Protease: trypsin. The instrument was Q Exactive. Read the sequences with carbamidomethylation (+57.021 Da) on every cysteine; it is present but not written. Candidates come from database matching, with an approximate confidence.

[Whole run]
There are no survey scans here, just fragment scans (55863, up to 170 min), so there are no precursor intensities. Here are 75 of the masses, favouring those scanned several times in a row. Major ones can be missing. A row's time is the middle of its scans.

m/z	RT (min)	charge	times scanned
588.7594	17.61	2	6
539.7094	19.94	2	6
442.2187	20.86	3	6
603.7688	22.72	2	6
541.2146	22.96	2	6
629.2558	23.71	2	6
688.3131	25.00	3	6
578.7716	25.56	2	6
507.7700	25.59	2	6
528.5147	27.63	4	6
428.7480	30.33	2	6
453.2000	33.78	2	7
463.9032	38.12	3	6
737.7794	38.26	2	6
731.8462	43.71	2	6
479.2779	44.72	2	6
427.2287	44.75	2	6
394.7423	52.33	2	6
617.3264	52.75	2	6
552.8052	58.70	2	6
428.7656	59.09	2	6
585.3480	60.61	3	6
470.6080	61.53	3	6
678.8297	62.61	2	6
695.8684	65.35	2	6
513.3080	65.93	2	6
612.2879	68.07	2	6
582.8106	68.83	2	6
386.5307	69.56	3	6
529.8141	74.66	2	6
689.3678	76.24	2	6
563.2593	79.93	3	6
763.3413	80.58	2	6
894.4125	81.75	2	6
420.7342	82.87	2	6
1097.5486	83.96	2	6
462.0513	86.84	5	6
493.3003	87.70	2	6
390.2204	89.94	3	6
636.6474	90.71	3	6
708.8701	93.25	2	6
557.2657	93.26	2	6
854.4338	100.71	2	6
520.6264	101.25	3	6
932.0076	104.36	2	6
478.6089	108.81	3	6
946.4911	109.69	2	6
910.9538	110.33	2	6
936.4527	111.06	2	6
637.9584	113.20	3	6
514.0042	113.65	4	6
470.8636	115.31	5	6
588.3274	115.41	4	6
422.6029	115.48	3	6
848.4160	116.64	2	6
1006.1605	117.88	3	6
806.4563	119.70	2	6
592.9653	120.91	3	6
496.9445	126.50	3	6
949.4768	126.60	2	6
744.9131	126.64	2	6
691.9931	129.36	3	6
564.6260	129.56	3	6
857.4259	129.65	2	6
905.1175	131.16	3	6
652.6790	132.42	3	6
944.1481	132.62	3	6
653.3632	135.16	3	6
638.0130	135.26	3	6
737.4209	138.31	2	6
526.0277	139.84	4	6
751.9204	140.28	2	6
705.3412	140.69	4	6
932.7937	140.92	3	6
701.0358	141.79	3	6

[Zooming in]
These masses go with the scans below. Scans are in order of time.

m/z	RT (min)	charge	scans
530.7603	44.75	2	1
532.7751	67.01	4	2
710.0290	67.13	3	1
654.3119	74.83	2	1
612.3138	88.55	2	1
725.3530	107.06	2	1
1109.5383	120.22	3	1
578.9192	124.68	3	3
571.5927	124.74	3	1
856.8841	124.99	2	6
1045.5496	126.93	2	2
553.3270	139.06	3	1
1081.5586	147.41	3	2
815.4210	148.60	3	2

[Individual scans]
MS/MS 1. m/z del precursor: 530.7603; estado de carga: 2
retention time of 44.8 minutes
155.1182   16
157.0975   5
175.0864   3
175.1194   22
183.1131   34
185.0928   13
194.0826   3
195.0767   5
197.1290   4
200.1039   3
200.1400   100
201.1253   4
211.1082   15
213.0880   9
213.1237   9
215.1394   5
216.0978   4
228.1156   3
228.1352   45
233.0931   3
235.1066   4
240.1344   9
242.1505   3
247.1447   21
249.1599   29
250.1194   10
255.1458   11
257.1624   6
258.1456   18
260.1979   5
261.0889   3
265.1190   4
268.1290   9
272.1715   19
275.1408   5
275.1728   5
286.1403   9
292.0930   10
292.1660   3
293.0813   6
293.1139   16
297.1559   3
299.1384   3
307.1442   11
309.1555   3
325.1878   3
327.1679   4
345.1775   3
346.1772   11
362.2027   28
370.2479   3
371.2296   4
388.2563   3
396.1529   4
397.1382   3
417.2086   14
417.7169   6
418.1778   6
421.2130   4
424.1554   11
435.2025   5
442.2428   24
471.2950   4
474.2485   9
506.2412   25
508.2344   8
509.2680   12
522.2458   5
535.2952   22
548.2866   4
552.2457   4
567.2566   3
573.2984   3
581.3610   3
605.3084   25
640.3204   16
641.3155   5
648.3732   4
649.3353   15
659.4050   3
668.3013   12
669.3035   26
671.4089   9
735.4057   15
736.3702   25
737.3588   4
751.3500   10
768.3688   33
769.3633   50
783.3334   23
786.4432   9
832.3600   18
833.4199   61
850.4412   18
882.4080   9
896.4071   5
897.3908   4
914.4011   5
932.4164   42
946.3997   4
Match: unassigned

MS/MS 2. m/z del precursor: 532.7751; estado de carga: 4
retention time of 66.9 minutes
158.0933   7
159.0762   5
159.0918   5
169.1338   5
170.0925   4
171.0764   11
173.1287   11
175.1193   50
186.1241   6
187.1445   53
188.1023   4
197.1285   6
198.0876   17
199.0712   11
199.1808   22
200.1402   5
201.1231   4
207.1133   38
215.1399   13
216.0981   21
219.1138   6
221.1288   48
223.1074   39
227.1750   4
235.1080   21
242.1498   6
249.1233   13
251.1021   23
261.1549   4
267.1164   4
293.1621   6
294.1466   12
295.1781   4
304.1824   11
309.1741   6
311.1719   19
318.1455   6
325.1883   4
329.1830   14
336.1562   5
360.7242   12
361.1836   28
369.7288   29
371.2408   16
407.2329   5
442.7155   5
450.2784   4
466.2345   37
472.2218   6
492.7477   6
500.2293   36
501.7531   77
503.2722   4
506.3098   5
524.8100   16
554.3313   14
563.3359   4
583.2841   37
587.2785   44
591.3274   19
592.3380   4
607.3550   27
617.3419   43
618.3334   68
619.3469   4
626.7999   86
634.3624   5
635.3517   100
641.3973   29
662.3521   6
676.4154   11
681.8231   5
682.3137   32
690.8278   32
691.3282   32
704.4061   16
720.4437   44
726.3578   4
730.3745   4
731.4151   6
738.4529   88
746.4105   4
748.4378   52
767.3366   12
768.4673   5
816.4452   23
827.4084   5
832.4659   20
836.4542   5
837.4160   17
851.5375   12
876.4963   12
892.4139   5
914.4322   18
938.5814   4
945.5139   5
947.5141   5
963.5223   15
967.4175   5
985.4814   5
Match: TIRYTIQSYASTRPEGER, 99%
Fragment ions: y1 175.1193 | y3 361.1836 | y5 587.2785 | y5^2 294.1466 | y8^2 466.2345 | y9^2 501.7531 | y10^2 583.2841 | y11^2 626.7999 | y12^2 690.8278 | b2 215.1399 | b3 371.2408 | b3^2 186.1241 | b5 635.3517 | b6 748.4378 | b7 876.4963 | b8 963.5223 | y1-NH3 158.0933 | y6-NH3 726.3578 | y7-NH3 827.4084 | y8-NH3 914.4322 | y9-H2O^2 492.7477 | y12-H2O^2 681.8231 | y12-NH3^2 682.3137 | b2-H2O 197.1285 | b5-H2O 617.3419 | b5-H2O^2 309.1741 | b6-NH3 731.4151 | b8-H2O 945.5139 | a2 187.1445 | a5 607.3550 | a6 720.4437 | internal AS 159.0762 | internal QS-CO 188.1023 | internal QS-H2O 198.0876 | internal YA-CO 207.1133 | internal QS 216.0981 | internal SY-CO 223.1074 | internal YA 235.1080 | internal IQ 242.1498 | internal SY 251.1021 | internal IQS-H2O 311.1719 | internal IQS 329.1830 | y12^2 isotope 691.3282

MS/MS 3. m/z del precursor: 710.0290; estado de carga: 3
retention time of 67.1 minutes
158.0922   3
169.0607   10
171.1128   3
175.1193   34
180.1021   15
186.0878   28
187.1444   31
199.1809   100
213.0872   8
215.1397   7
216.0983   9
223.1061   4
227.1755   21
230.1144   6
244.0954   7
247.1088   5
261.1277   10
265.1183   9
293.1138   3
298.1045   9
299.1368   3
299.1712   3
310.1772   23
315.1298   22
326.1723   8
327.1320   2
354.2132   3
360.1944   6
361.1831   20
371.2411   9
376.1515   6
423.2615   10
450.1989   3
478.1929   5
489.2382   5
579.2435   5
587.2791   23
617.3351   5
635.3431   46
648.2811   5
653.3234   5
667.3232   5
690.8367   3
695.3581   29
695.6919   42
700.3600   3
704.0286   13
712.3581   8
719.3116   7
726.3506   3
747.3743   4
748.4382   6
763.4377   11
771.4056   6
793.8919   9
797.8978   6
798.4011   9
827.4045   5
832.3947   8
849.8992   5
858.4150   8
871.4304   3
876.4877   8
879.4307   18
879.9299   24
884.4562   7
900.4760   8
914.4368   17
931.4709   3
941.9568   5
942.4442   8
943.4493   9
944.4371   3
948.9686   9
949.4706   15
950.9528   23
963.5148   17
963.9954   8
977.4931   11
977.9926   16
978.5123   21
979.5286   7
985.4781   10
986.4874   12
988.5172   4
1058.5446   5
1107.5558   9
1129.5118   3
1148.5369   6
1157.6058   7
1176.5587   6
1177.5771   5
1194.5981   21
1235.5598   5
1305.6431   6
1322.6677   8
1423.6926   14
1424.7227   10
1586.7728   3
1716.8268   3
Same neutral mass as scan 2, at another charge and at about the same time. The peaks in common include scan 2's b5, b6, b7, b8, y1, y3, y5 and y12^2.
Match: TIRYTIQSYASTRPEGER, 99%
Fragment ions: y1 175.1193 | y3 361.1831 | y5 587.2791 | y8 931.4709 | y12^2 690.8367 | y13^2 747.3743 | y14^2 797.8978 | y15^2 879.4307 | b2 215.1397 | b3 371.2411 | b5 635.3431 | b6 748.4382 | b7 876.4877 | b8 963.5148 | b13^2 771.4056 | b15^2 884.4562 | b17^2 977.4931 | y1-NH3 158.0922 | y6-NH3 726.3506 | y7-NH3 827.4045 | y8-NH3 914.4368 | y9-NH3 985.4781 | y10-NH3 1148.5369 | y11-NH3 1235.5598 | y16-NH3^2 948.9686 | b3-NH3 354.2132 | b5-H2O 617.3351 | a2 187.1444 | parent-H2O^3 704.0286 | internal QSYA 450.1989 | y14^2 isotope 798.4011 | y15^2 isotope 879.9299 | y16-NH3^2 isotope 949.4706 | b17^2 isotope 977.9926 | y9-NH3 isotope 986.4874

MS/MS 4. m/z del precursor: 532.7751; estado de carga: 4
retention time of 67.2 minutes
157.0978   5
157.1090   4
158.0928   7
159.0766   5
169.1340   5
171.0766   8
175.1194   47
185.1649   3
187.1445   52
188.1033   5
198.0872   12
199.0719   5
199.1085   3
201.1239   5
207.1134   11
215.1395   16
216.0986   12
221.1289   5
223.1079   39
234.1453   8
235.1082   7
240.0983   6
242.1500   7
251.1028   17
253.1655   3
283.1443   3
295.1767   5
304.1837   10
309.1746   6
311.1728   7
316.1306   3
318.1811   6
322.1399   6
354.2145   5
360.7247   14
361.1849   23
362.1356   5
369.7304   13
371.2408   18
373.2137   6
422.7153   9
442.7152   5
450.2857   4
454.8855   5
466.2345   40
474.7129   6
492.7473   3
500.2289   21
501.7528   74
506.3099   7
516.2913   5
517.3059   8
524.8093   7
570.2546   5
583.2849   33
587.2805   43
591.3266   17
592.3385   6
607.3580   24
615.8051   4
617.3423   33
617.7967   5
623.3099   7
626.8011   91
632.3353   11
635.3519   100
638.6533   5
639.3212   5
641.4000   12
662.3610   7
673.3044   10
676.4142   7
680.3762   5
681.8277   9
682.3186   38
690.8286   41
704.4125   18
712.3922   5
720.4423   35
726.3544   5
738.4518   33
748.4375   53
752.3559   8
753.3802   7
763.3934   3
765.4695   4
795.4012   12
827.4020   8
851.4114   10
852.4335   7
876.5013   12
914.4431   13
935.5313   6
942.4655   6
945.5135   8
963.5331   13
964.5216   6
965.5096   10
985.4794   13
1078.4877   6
Same precursor as scan 2 and at about the same time. Shared peaks include scan 2's y1, y3, y5, y8^2, y9^2, y10^2, y11^2 and y12^2.
Match: TIRYTIQSYASTRPEGER, 99%
Fragment ions: y1 175.1194 | y3 361.1849 | y5 587.2805 | y7^2 422.7153 | y8^2 466.2345 | y9^2 501.7528 | y10^2 583.2849 | y11^2 626.8011 | y12^2 690.8286 | y16^3 638.6533 | b2 215.1395 | b3 371.2408 | b5 635.3519 | b5^2 318.1811 | b6 748.4375 | b7 876.5013 | b8 963.5331 | y1-H2O 157.1090 | y1-NH3 158.0928 | y5-NH3 570.2546 | y6-NH3 726.3544 | y7-NH3 827.4020 | y8-NH3 914.4431 | y9-NH3 985.4794 | y9-H2O^2 492.7473 | y11-H2O^2 617.7967 | y12-H2O^2 681.8277 | y12-NH3^2 682.3186 | b3-NH3 354.2145 | b4-H2O 516.2913 | b5-H2O 617.3423 | b5-H2O^2 309.1746 | b8-H2O 945.5135 | a2 187.1445 | a5 607.3580 | a6 720.4423 | a8 935.5313 | internal AS 159.0766 | internal QS-CO 188.1033 | internal QS-H2O 198.0872 | internal YA-CO 207.1134 | internal QS 216.0986 | internal SY-CO 223.1079 | internal YA 235.1082 | internal IQ 242.1500 | internal SY 251.1028 | internal SYA 322.1399

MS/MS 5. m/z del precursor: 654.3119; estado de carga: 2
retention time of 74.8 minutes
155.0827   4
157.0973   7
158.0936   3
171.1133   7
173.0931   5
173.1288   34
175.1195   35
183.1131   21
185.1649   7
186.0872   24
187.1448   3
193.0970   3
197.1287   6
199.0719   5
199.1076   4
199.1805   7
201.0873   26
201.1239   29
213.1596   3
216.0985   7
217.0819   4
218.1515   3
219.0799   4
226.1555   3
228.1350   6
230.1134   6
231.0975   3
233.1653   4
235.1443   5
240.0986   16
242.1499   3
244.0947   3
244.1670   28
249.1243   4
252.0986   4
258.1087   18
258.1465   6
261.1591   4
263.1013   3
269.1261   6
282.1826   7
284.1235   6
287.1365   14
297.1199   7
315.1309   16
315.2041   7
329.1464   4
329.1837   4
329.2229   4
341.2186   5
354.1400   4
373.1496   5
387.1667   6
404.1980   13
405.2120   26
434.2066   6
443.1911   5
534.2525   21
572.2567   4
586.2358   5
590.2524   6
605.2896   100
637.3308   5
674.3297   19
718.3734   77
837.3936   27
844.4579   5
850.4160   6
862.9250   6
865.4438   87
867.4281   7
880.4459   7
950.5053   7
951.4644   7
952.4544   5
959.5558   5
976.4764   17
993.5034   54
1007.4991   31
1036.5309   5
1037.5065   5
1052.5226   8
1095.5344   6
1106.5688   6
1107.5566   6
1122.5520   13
Match: GGAEQFIAETER, 99%
Fragment ions: y1 175.1195 | y3 405.2120 | y4 534.2525 | y5 605.2896 | y6 718.3734 | y7 865.4438 | y8 993.5034 | y9 1122.5520 | b3 186.0872 | b4 315.1309 | b5 443.1911 | b6 590.2524 | y2-NH3 287.1365 | y8-NH3 976.4764 | b4-H2O 297.1199 | b6-H2O 572.2567 | a3 158.0936 | internal AE-CO 173.0931 | internal AE 201.0873 | internal EQ-CO 230.1134 | internal ET 231.0975 | internal FI-CO 233.1653 | internal EQ-H2O 240.0986 | internal EQ 258.1087 | internal FI 261.1591 | internal AEQ 329.1464

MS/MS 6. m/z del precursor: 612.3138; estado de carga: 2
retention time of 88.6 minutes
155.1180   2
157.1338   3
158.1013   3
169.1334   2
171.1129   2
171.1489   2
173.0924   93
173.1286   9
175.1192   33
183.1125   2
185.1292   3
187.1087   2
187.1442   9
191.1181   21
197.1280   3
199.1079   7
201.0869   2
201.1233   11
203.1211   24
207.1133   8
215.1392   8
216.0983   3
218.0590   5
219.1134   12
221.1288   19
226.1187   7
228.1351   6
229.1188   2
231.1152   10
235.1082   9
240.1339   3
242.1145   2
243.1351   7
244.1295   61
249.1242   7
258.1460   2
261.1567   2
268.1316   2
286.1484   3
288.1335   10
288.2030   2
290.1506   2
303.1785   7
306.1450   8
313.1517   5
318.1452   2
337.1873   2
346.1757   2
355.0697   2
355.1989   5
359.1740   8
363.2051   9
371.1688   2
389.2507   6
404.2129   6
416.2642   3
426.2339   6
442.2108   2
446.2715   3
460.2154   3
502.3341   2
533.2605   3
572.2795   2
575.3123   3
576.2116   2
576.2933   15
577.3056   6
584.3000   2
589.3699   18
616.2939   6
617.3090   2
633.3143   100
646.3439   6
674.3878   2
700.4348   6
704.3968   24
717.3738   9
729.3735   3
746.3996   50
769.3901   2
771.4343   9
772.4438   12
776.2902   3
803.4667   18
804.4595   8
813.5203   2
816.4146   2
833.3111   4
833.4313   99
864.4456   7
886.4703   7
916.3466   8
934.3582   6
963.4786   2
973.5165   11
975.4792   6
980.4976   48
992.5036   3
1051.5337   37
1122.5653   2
Match: TAAFSIGCLQR, 99%
Fragment ions: y1 175.1192 | y2 303.1785 | y3 416.2642 | y4 576.2933 | y5 633.3143 | y6 746.3996 | y7 833.4313 | y8 980.4976 | y9 1051.5337 | y10 1122.5653 | b2 173.0924 | b3 244.1295 | y2-NH3 286.1484 | y5-NH3 616.2939 | y6-NH3 729.3735 | y8-NH3 963.4786 | b3-H2O 226.1187 | b5-H2O 460.2154 | internal IG 171.1129 | internal SI-CO 173.1286 | internal SI-H2O 183.1125 | internal AF-CO 191.1181 | internal SI 201.1233 | internal FS-CO 207.1133 | internal GC 218.0590 | internal AF 219.1134 | internal FS 235.1082 | internal SIG-H2O 240.1339 | internal SIG 258.1460 | internal AFS-H2O 288.1335 | internal AAF 290.1506 | internal AFS 306.1450

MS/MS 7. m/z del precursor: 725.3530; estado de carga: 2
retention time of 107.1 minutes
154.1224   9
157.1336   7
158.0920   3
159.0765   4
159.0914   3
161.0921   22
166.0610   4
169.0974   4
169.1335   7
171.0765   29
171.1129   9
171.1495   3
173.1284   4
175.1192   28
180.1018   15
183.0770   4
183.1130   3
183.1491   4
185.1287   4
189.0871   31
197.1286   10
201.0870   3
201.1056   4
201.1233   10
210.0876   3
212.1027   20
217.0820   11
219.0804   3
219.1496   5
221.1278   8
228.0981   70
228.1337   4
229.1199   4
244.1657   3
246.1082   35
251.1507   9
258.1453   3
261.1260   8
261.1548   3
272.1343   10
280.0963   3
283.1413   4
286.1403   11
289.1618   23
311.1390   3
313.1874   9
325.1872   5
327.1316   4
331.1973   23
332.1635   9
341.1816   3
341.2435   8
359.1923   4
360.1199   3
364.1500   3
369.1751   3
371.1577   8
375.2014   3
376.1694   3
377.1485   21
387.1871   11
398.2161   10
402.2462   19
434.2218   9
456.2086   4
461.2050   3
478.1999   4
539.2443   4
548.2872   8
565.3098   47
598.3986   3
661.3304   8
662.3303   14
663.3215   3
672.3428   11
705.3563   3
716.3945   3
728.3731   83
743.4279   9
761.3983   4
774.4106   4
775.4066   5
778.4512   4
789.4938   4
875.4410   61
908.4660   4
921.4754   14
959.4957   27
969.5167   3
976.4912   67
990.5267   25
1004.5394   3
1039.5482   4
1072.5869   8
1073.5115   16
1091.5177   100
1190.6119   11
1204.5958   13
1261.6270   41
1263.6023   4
Match: STGLDTFYYLNR, 99%
Fragment ions: y1 175.1192 | y2 289.1618 | y3 402.2462 | y4 565.3098 | y5 728.3731 | y6 875.4410 | y7 976.4912 | y8 1091.5177 | y9 1204.5958 | y10 1261.6270 | b2 189.0871 | b3 246.1082 | b4 359.1923 | y1-NH3 158.0920 | y2-NH3 272.1343 | y4-NH3 548.2872 | y8-H2O 1073.5115 | b2-H2O 171.0765 | b3-H2O 228.0981 | b4-H2O 341.1816 | b5-H2O 456.2086 | a2 161.0921 | a4 331.1973 | internal TG 159.0765 | internal GL 171.1129 | internal LD-CO 201.1233 | internal DT 217.0820 | internal LN 228.1337 | internal LD 229.1199 | internal GLD 286.1403 | internal FY 311.1390 | internal YY 327.1316 | internal DTF 364.1500 | internal TGLD 387.1871

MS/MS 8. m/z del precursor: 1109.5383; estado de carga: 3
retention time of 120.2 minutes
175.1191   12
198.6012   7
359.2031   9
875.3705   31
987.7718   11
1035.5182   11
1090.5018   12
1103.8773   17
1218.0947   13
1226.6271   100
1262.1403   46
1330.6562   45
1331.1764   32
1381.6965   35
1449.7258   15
Match: AAEYMTHAPLGSLNSVGGVATEINSVNYVSPR with a sodium ion in place of a proton (+21.982 Da) (unlocalised), 40%; or none of these, 60%
Fragment ions: y1 175.1191 | y3 359.2031 | y9 1035.5182 | y24^2 1226.6271 | y25^2 1262.1403 | y26^2 1330.6562 | b8 875.3705

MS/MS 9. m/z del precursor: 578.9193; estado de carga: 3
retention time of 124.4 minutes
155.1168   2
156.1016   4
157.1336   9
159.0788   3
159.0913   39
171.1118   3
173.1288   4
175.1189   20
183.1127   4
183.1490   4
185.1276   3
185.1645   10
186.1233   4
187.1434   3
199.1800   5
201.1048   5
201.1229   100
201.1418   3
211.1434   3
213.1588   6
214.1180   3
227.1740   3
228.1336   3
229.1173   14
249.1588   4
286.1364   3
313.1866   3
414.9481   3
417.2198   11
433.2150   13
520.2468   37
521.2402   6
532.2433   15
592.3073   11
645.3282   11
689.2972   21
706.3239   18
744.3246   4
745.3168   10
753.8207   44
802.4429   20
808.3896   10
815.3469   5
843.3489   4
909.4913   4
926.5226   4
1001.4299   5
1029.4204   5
Match: DIESTGFAWWSGNSR with a sodium ion in place of a proton (+21.982 Da) (unlocalised), 40%; or none of these, 60%
Fragment ions: y1 175.1189 | y4 433.2150 | y5 520.2468 | y6 706.3239 | y13^2 753.8207 | b2 229.1173 | b8 843.3489 | b9 1029.4204 | y6-NH3 689.2972 | a2 201.1229 | a9 1001.4299 | imm. W 159.0913

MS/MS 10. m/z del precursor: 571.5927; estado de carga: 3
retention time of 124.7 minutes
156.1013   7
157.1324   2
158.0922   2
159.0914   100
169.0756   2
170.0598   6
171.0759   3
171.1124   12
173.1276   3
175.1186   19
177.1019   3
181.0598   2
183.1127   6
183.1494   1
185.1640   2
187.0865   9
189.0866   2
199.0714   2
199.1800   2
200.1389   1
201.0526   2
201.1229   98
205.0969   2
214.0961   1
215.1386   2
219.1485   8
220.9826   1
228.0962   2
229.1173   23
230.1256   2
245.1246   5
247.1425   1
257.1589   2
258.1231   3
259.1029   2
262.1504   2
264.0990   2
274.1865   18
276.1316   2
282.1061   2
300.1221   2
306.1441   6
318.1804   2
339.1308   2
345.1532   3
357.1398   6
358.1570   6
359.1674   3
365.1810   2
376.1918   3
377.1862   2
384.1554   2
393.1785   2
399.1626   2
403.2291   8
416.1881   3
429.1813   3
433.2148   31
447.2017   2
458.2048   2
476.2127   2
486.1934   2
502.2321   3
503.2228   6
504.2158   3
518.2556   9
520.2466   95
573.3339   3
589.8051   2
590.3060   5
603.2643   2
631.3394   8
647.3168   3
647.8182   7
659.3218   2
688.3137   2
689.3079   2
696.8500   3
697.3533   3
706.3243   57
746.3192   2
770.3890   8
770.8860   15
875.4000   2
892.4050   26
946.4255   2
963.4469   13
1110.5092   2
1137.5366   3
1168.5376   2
Match: DIESTGFAWWSGNSR, 99%
Fragment ions: y1 175.1186 | y2 262.1504 | y3 376.1918 | y4 433.2148 | y5 520.2466 | y6 706.3243 | y7 892.4050 | y8 963.4469 | y9 1110.5092 | b2 229.1173 | b3 358.1570 | b6 603.2643 | y1-NH3 158.0922 | y2-NH3 245.1246 | y3-NH3 359.1674 | y4-NH3 416.1881 | y5-H2O 502.2321 | y5-NH3 503.2228 | y6-H2O 688.3137 | y6-NH3^2 345.1532 | a2 201.1229 | internal ST-H2O 171.0759 | internal GF-CO 177.1019 | internal ST 189.0866 | internal GF 205.0969 | internal AW 258.1231 | internal SGN 259.1029 | internal GFA 276.1316 | internal TGF 306.1441 | internal STGF 393.1785 | imm. W 159.0914

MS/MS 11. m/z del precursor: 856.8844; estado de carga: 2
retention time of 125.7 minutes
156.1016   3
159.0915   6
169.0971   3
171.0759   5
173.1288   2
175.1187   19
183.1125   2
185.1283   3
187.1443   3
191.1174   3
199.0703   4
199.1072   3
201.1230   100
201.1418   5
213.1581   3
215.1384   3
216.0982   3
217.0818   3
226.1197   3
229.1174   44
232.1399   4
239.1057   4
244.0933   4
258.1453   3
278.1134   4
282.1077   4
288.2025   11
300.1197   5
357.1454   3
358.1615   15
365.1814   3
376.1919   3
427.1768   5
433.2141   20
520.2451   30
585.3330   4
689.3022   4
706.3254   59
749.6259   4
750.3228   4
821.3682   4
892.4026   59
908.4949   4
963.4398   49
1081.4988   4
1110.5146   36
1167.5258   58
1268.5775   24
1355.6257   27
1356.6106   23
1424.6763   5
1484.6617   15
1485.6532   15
The same neutral mass as scan 10, at another charge. The peaks in common include that scan's y1, y3, y4, y5, y6, y7, y8 and y9.
Match: DIESTGFAWWSGNSR, 99%
Fragment ions: y1 175.1187 | y3 376.1919 | y4 433.2141 | y5 520.2451 | y6 706.3254 | y7 892.4026 | y8 963.4398 | y9 1110.5146 | y10 1167.5258 | y11 1268.5775 | y12 1355.6257 | y13 1484.6617 | b2 229.1174 | b3 358.1615 | b7 750.3228 | b8 821.3682 | y6-NH3 689.3022 | b4-H2O 427.1768 | a2 201.1230 | internal ES-H2O 199.0703 | internal ES 217.0818 | imm. W 159.0915 | y13 isotope 1485.6532

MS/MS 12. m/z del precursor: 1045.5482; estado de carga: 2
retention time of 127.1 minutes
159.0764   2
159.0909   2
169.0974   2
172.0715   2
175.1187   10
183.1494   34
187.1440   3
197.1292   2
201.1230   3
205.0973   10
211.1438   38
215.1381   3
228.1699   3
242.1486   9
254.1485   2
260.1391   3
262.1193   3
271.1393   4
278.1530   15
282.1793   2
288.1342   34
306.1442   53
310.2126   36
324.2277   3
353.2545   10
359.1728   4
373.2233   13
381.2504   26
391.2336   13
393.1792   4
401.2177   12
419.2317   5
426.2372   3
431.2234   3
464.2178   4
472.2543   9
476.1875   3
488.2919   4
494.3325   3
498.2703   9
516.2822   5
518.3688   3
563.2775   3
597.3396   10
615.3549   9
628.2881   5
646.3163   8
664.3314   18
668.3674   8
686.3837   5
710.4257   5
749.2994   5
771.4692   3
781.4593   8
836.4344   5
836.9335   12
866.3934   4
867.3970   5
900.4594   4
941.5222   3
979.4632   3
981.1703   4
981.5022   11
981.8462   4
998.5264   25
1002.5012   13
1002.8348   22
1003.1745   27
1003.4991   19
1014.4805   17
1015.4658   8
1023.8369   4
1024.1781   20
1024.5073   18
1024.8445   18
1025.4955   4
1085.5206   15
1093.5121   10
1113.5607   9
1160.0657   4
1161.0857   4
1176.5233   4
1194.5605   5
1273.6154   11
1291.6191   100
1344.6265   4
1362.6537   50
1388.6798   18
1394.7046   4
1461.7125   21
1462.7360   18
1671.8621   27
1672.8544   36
Match: no confident match

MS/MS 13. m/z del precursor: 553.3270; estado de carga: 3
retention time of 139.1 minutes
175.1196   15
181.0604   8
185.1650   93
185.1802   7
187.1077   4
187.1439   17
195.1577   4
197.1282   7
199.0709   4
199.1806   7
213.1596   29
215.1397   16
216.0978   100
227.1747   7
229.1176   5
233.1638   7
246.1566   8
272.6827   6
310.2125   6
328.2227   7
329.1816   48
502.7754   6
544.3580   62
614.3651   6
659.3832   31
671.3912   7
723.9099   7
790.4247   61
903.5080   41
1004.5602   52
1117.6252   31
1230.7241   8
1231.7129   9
Match: IVSQLLTLMDGLKAR, 99%
Fragment ions: y1 175.1196 | y2 246.1566 | y5 544.3580 | y5^2 272.6827 | y6 659.3832 | y7 790.4247 | y8 903.5080 | y9 1004.5602 | y9^2 502.7754 | y11 1230.7241 | b2 213.1596 | a2 185.1650 | internal VS 187.1077 | internal LT-CO 187.1439 | internal LT-H2O 197.1282 | internal LL-CO 199.1806 | internal LT 215.1397 | internal SQ 216.0978 | internal LL 227.1747 | internal LLT-H2O 310.2125 | internal LLT 328.2227 | internal SQL 329.1816

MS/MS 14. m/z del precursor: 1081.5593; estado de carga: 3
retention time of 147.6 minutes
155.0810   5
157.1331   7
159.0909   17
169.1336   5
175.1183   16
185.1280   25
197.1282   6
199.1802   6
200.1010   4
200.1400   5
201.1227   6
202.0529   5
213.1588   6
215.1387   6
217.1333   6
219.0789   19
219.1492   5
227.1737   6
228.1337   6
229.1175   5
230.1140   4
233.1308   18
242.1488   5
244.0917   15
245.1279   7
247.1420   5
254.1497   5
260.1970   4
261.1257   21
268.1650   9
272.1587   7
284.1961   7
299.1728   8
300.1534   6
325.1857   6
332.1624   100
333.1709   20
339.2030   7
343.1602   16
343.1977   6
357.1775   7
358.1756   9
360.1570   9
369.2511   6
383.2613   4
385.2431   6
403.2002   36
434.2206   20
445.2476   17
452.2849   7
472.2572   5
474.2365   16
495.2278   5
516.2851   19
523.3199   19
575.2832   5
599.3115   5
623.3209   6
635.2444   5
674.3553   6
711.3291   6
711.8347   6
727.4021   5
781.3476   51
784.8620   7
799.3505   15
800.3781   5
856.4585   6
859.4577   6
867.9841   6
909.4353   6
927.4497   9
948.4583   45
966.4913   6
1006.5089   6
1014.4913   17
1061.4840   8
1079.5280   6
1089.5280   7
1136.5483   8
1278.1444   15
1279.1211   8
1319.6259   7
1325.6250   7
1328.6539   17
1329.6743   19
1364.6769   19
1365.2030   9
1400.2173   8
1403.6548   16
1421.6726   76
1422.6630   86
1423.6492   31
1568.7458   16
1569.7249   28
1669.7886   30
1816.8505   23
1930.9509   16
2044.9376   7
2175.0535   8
Match: IAM[Oxidation]LAATGLIVQDLFTFPFYSKW[Oxidation]YTGEK, 75%; or none of these, 25%
Fragment ions: y3 333.1709 | y4 434.2206 | y6 799.3505 | y7 927.4497 | y8 1014.4913 | y11 1421.6726 | y11^2 711.3291 | y12 1568.7458 | y12^2 784.8620 | y13 1669.7886 | y14 1816.8505 | y16 2044.9376 | y18^2 1136.5483 | y21^2 1278.1444 | y22^2 1328.6539 | b2 185.1280 | b3 332.1624 | b4 445.2476 | b5 516.2851 | y6-H2O 781.3476 | y7-H2O 909.4353 | y11-H2O 1403.6548 | b3-CH4SO 268.1650 | b5-CH4SO 452.2849 | b6-CH4SO 523.3199 | a2 157.1331 | internal LI-CO 199.1802 | internal VQ-CO 200.1400 | internal DL-CO 201.1227 | internal IV 213.1588 | internal FP-CO 217.1333 | internal AM[Oxidation] 219.0789 | internal LI 227.1737 | internal VQ 228.1337 | internal DL 229.1175 | internal ATG 230.1140 | internal M[Oxidation]L-CO 233.1308 | internal QD 244.0917 | internal FP 245.1279 | internal TGL-H2O 254.1497 | internal M[Oxidation]L 261.1257 | internal TGL 272.1587 | internal GLI 284.1961 | internal VQD 343.1602 | internal ATGL 343.1977 | internal QDL 357.1775 | internal GLIV 383.2613 | internal TGLI 385.2431 | internal AM[Oxidation]LA 403.2002 | imm. W 159.0909 | y11^2 isotope 711.8347

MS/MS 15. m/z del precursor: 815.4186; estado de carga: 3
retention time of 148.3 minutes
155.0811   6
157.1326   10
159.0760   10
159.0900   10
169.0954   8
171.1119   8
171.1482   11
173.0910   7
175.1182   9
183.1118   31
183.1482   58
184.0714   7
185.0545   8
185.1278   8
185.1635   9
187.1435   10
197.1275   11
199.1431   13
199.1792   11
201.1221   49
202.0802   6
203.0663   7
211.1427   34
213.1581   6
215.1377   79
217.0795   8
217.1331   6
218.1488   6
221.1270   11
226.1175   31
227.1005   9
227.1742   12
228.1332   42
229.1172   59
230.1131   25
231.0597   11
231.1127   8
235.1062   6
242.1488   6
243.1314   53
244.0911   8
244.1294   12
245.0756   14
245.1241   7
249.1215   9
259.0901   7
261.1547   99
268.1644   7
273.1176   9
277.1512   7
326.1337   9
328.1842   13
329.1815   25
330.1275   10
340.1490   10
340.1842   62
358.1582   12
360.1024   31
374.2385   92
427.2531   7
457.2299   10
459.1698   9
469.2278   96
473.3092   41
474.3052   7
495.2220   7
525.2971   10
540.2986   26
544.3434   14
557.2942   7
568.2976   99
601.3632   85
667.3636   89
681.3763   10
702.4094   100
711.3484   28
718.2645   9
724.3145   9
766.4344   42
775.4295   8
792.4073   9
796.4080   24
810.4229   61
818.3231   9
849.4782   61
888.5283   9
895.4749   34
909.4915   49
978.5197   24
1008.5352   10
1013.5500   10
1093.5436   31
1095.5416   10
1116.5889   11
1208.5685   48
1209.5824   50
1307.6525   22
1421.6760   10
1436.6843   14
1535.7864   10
Match: not identified

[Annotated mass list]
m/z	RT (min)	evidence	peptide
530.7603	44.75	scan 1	unknown
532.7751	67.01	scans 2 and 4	TIRYTIQSYASTRPEGER
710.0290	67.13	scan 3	TIRYTIQSYASTRPEGER
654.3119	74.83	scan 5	GGAEQFIAETER
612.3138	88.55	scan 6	TAAFSIGCLQR
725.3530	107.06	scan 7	STGLDTFYYLNR
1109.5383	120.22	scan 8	AAEYMTHAPLGSLNSVGGVATEINSVNYVSPR + a sodium ion in place of a proton (+21.982 Da) (site open) (only a guess)
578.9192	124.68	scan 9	DIESTGFAWWSGNSR plus a sodium ion in place of a proton (+21.982 Da), site not determined (only a guess)
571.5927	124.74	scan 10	DIESTGFAWWSGNSR
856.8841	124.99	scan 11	DIESTGFAWWSGNSR
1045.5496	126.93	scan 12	unknown
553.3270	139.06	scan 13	IVSQLLTLMDGLKAR
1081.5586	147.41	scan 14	IAM[Oxidation]LAATGLIVQDLFTFPFYSKW[Oxidation]YTGEK (uncertain)
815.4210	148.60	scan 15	unknown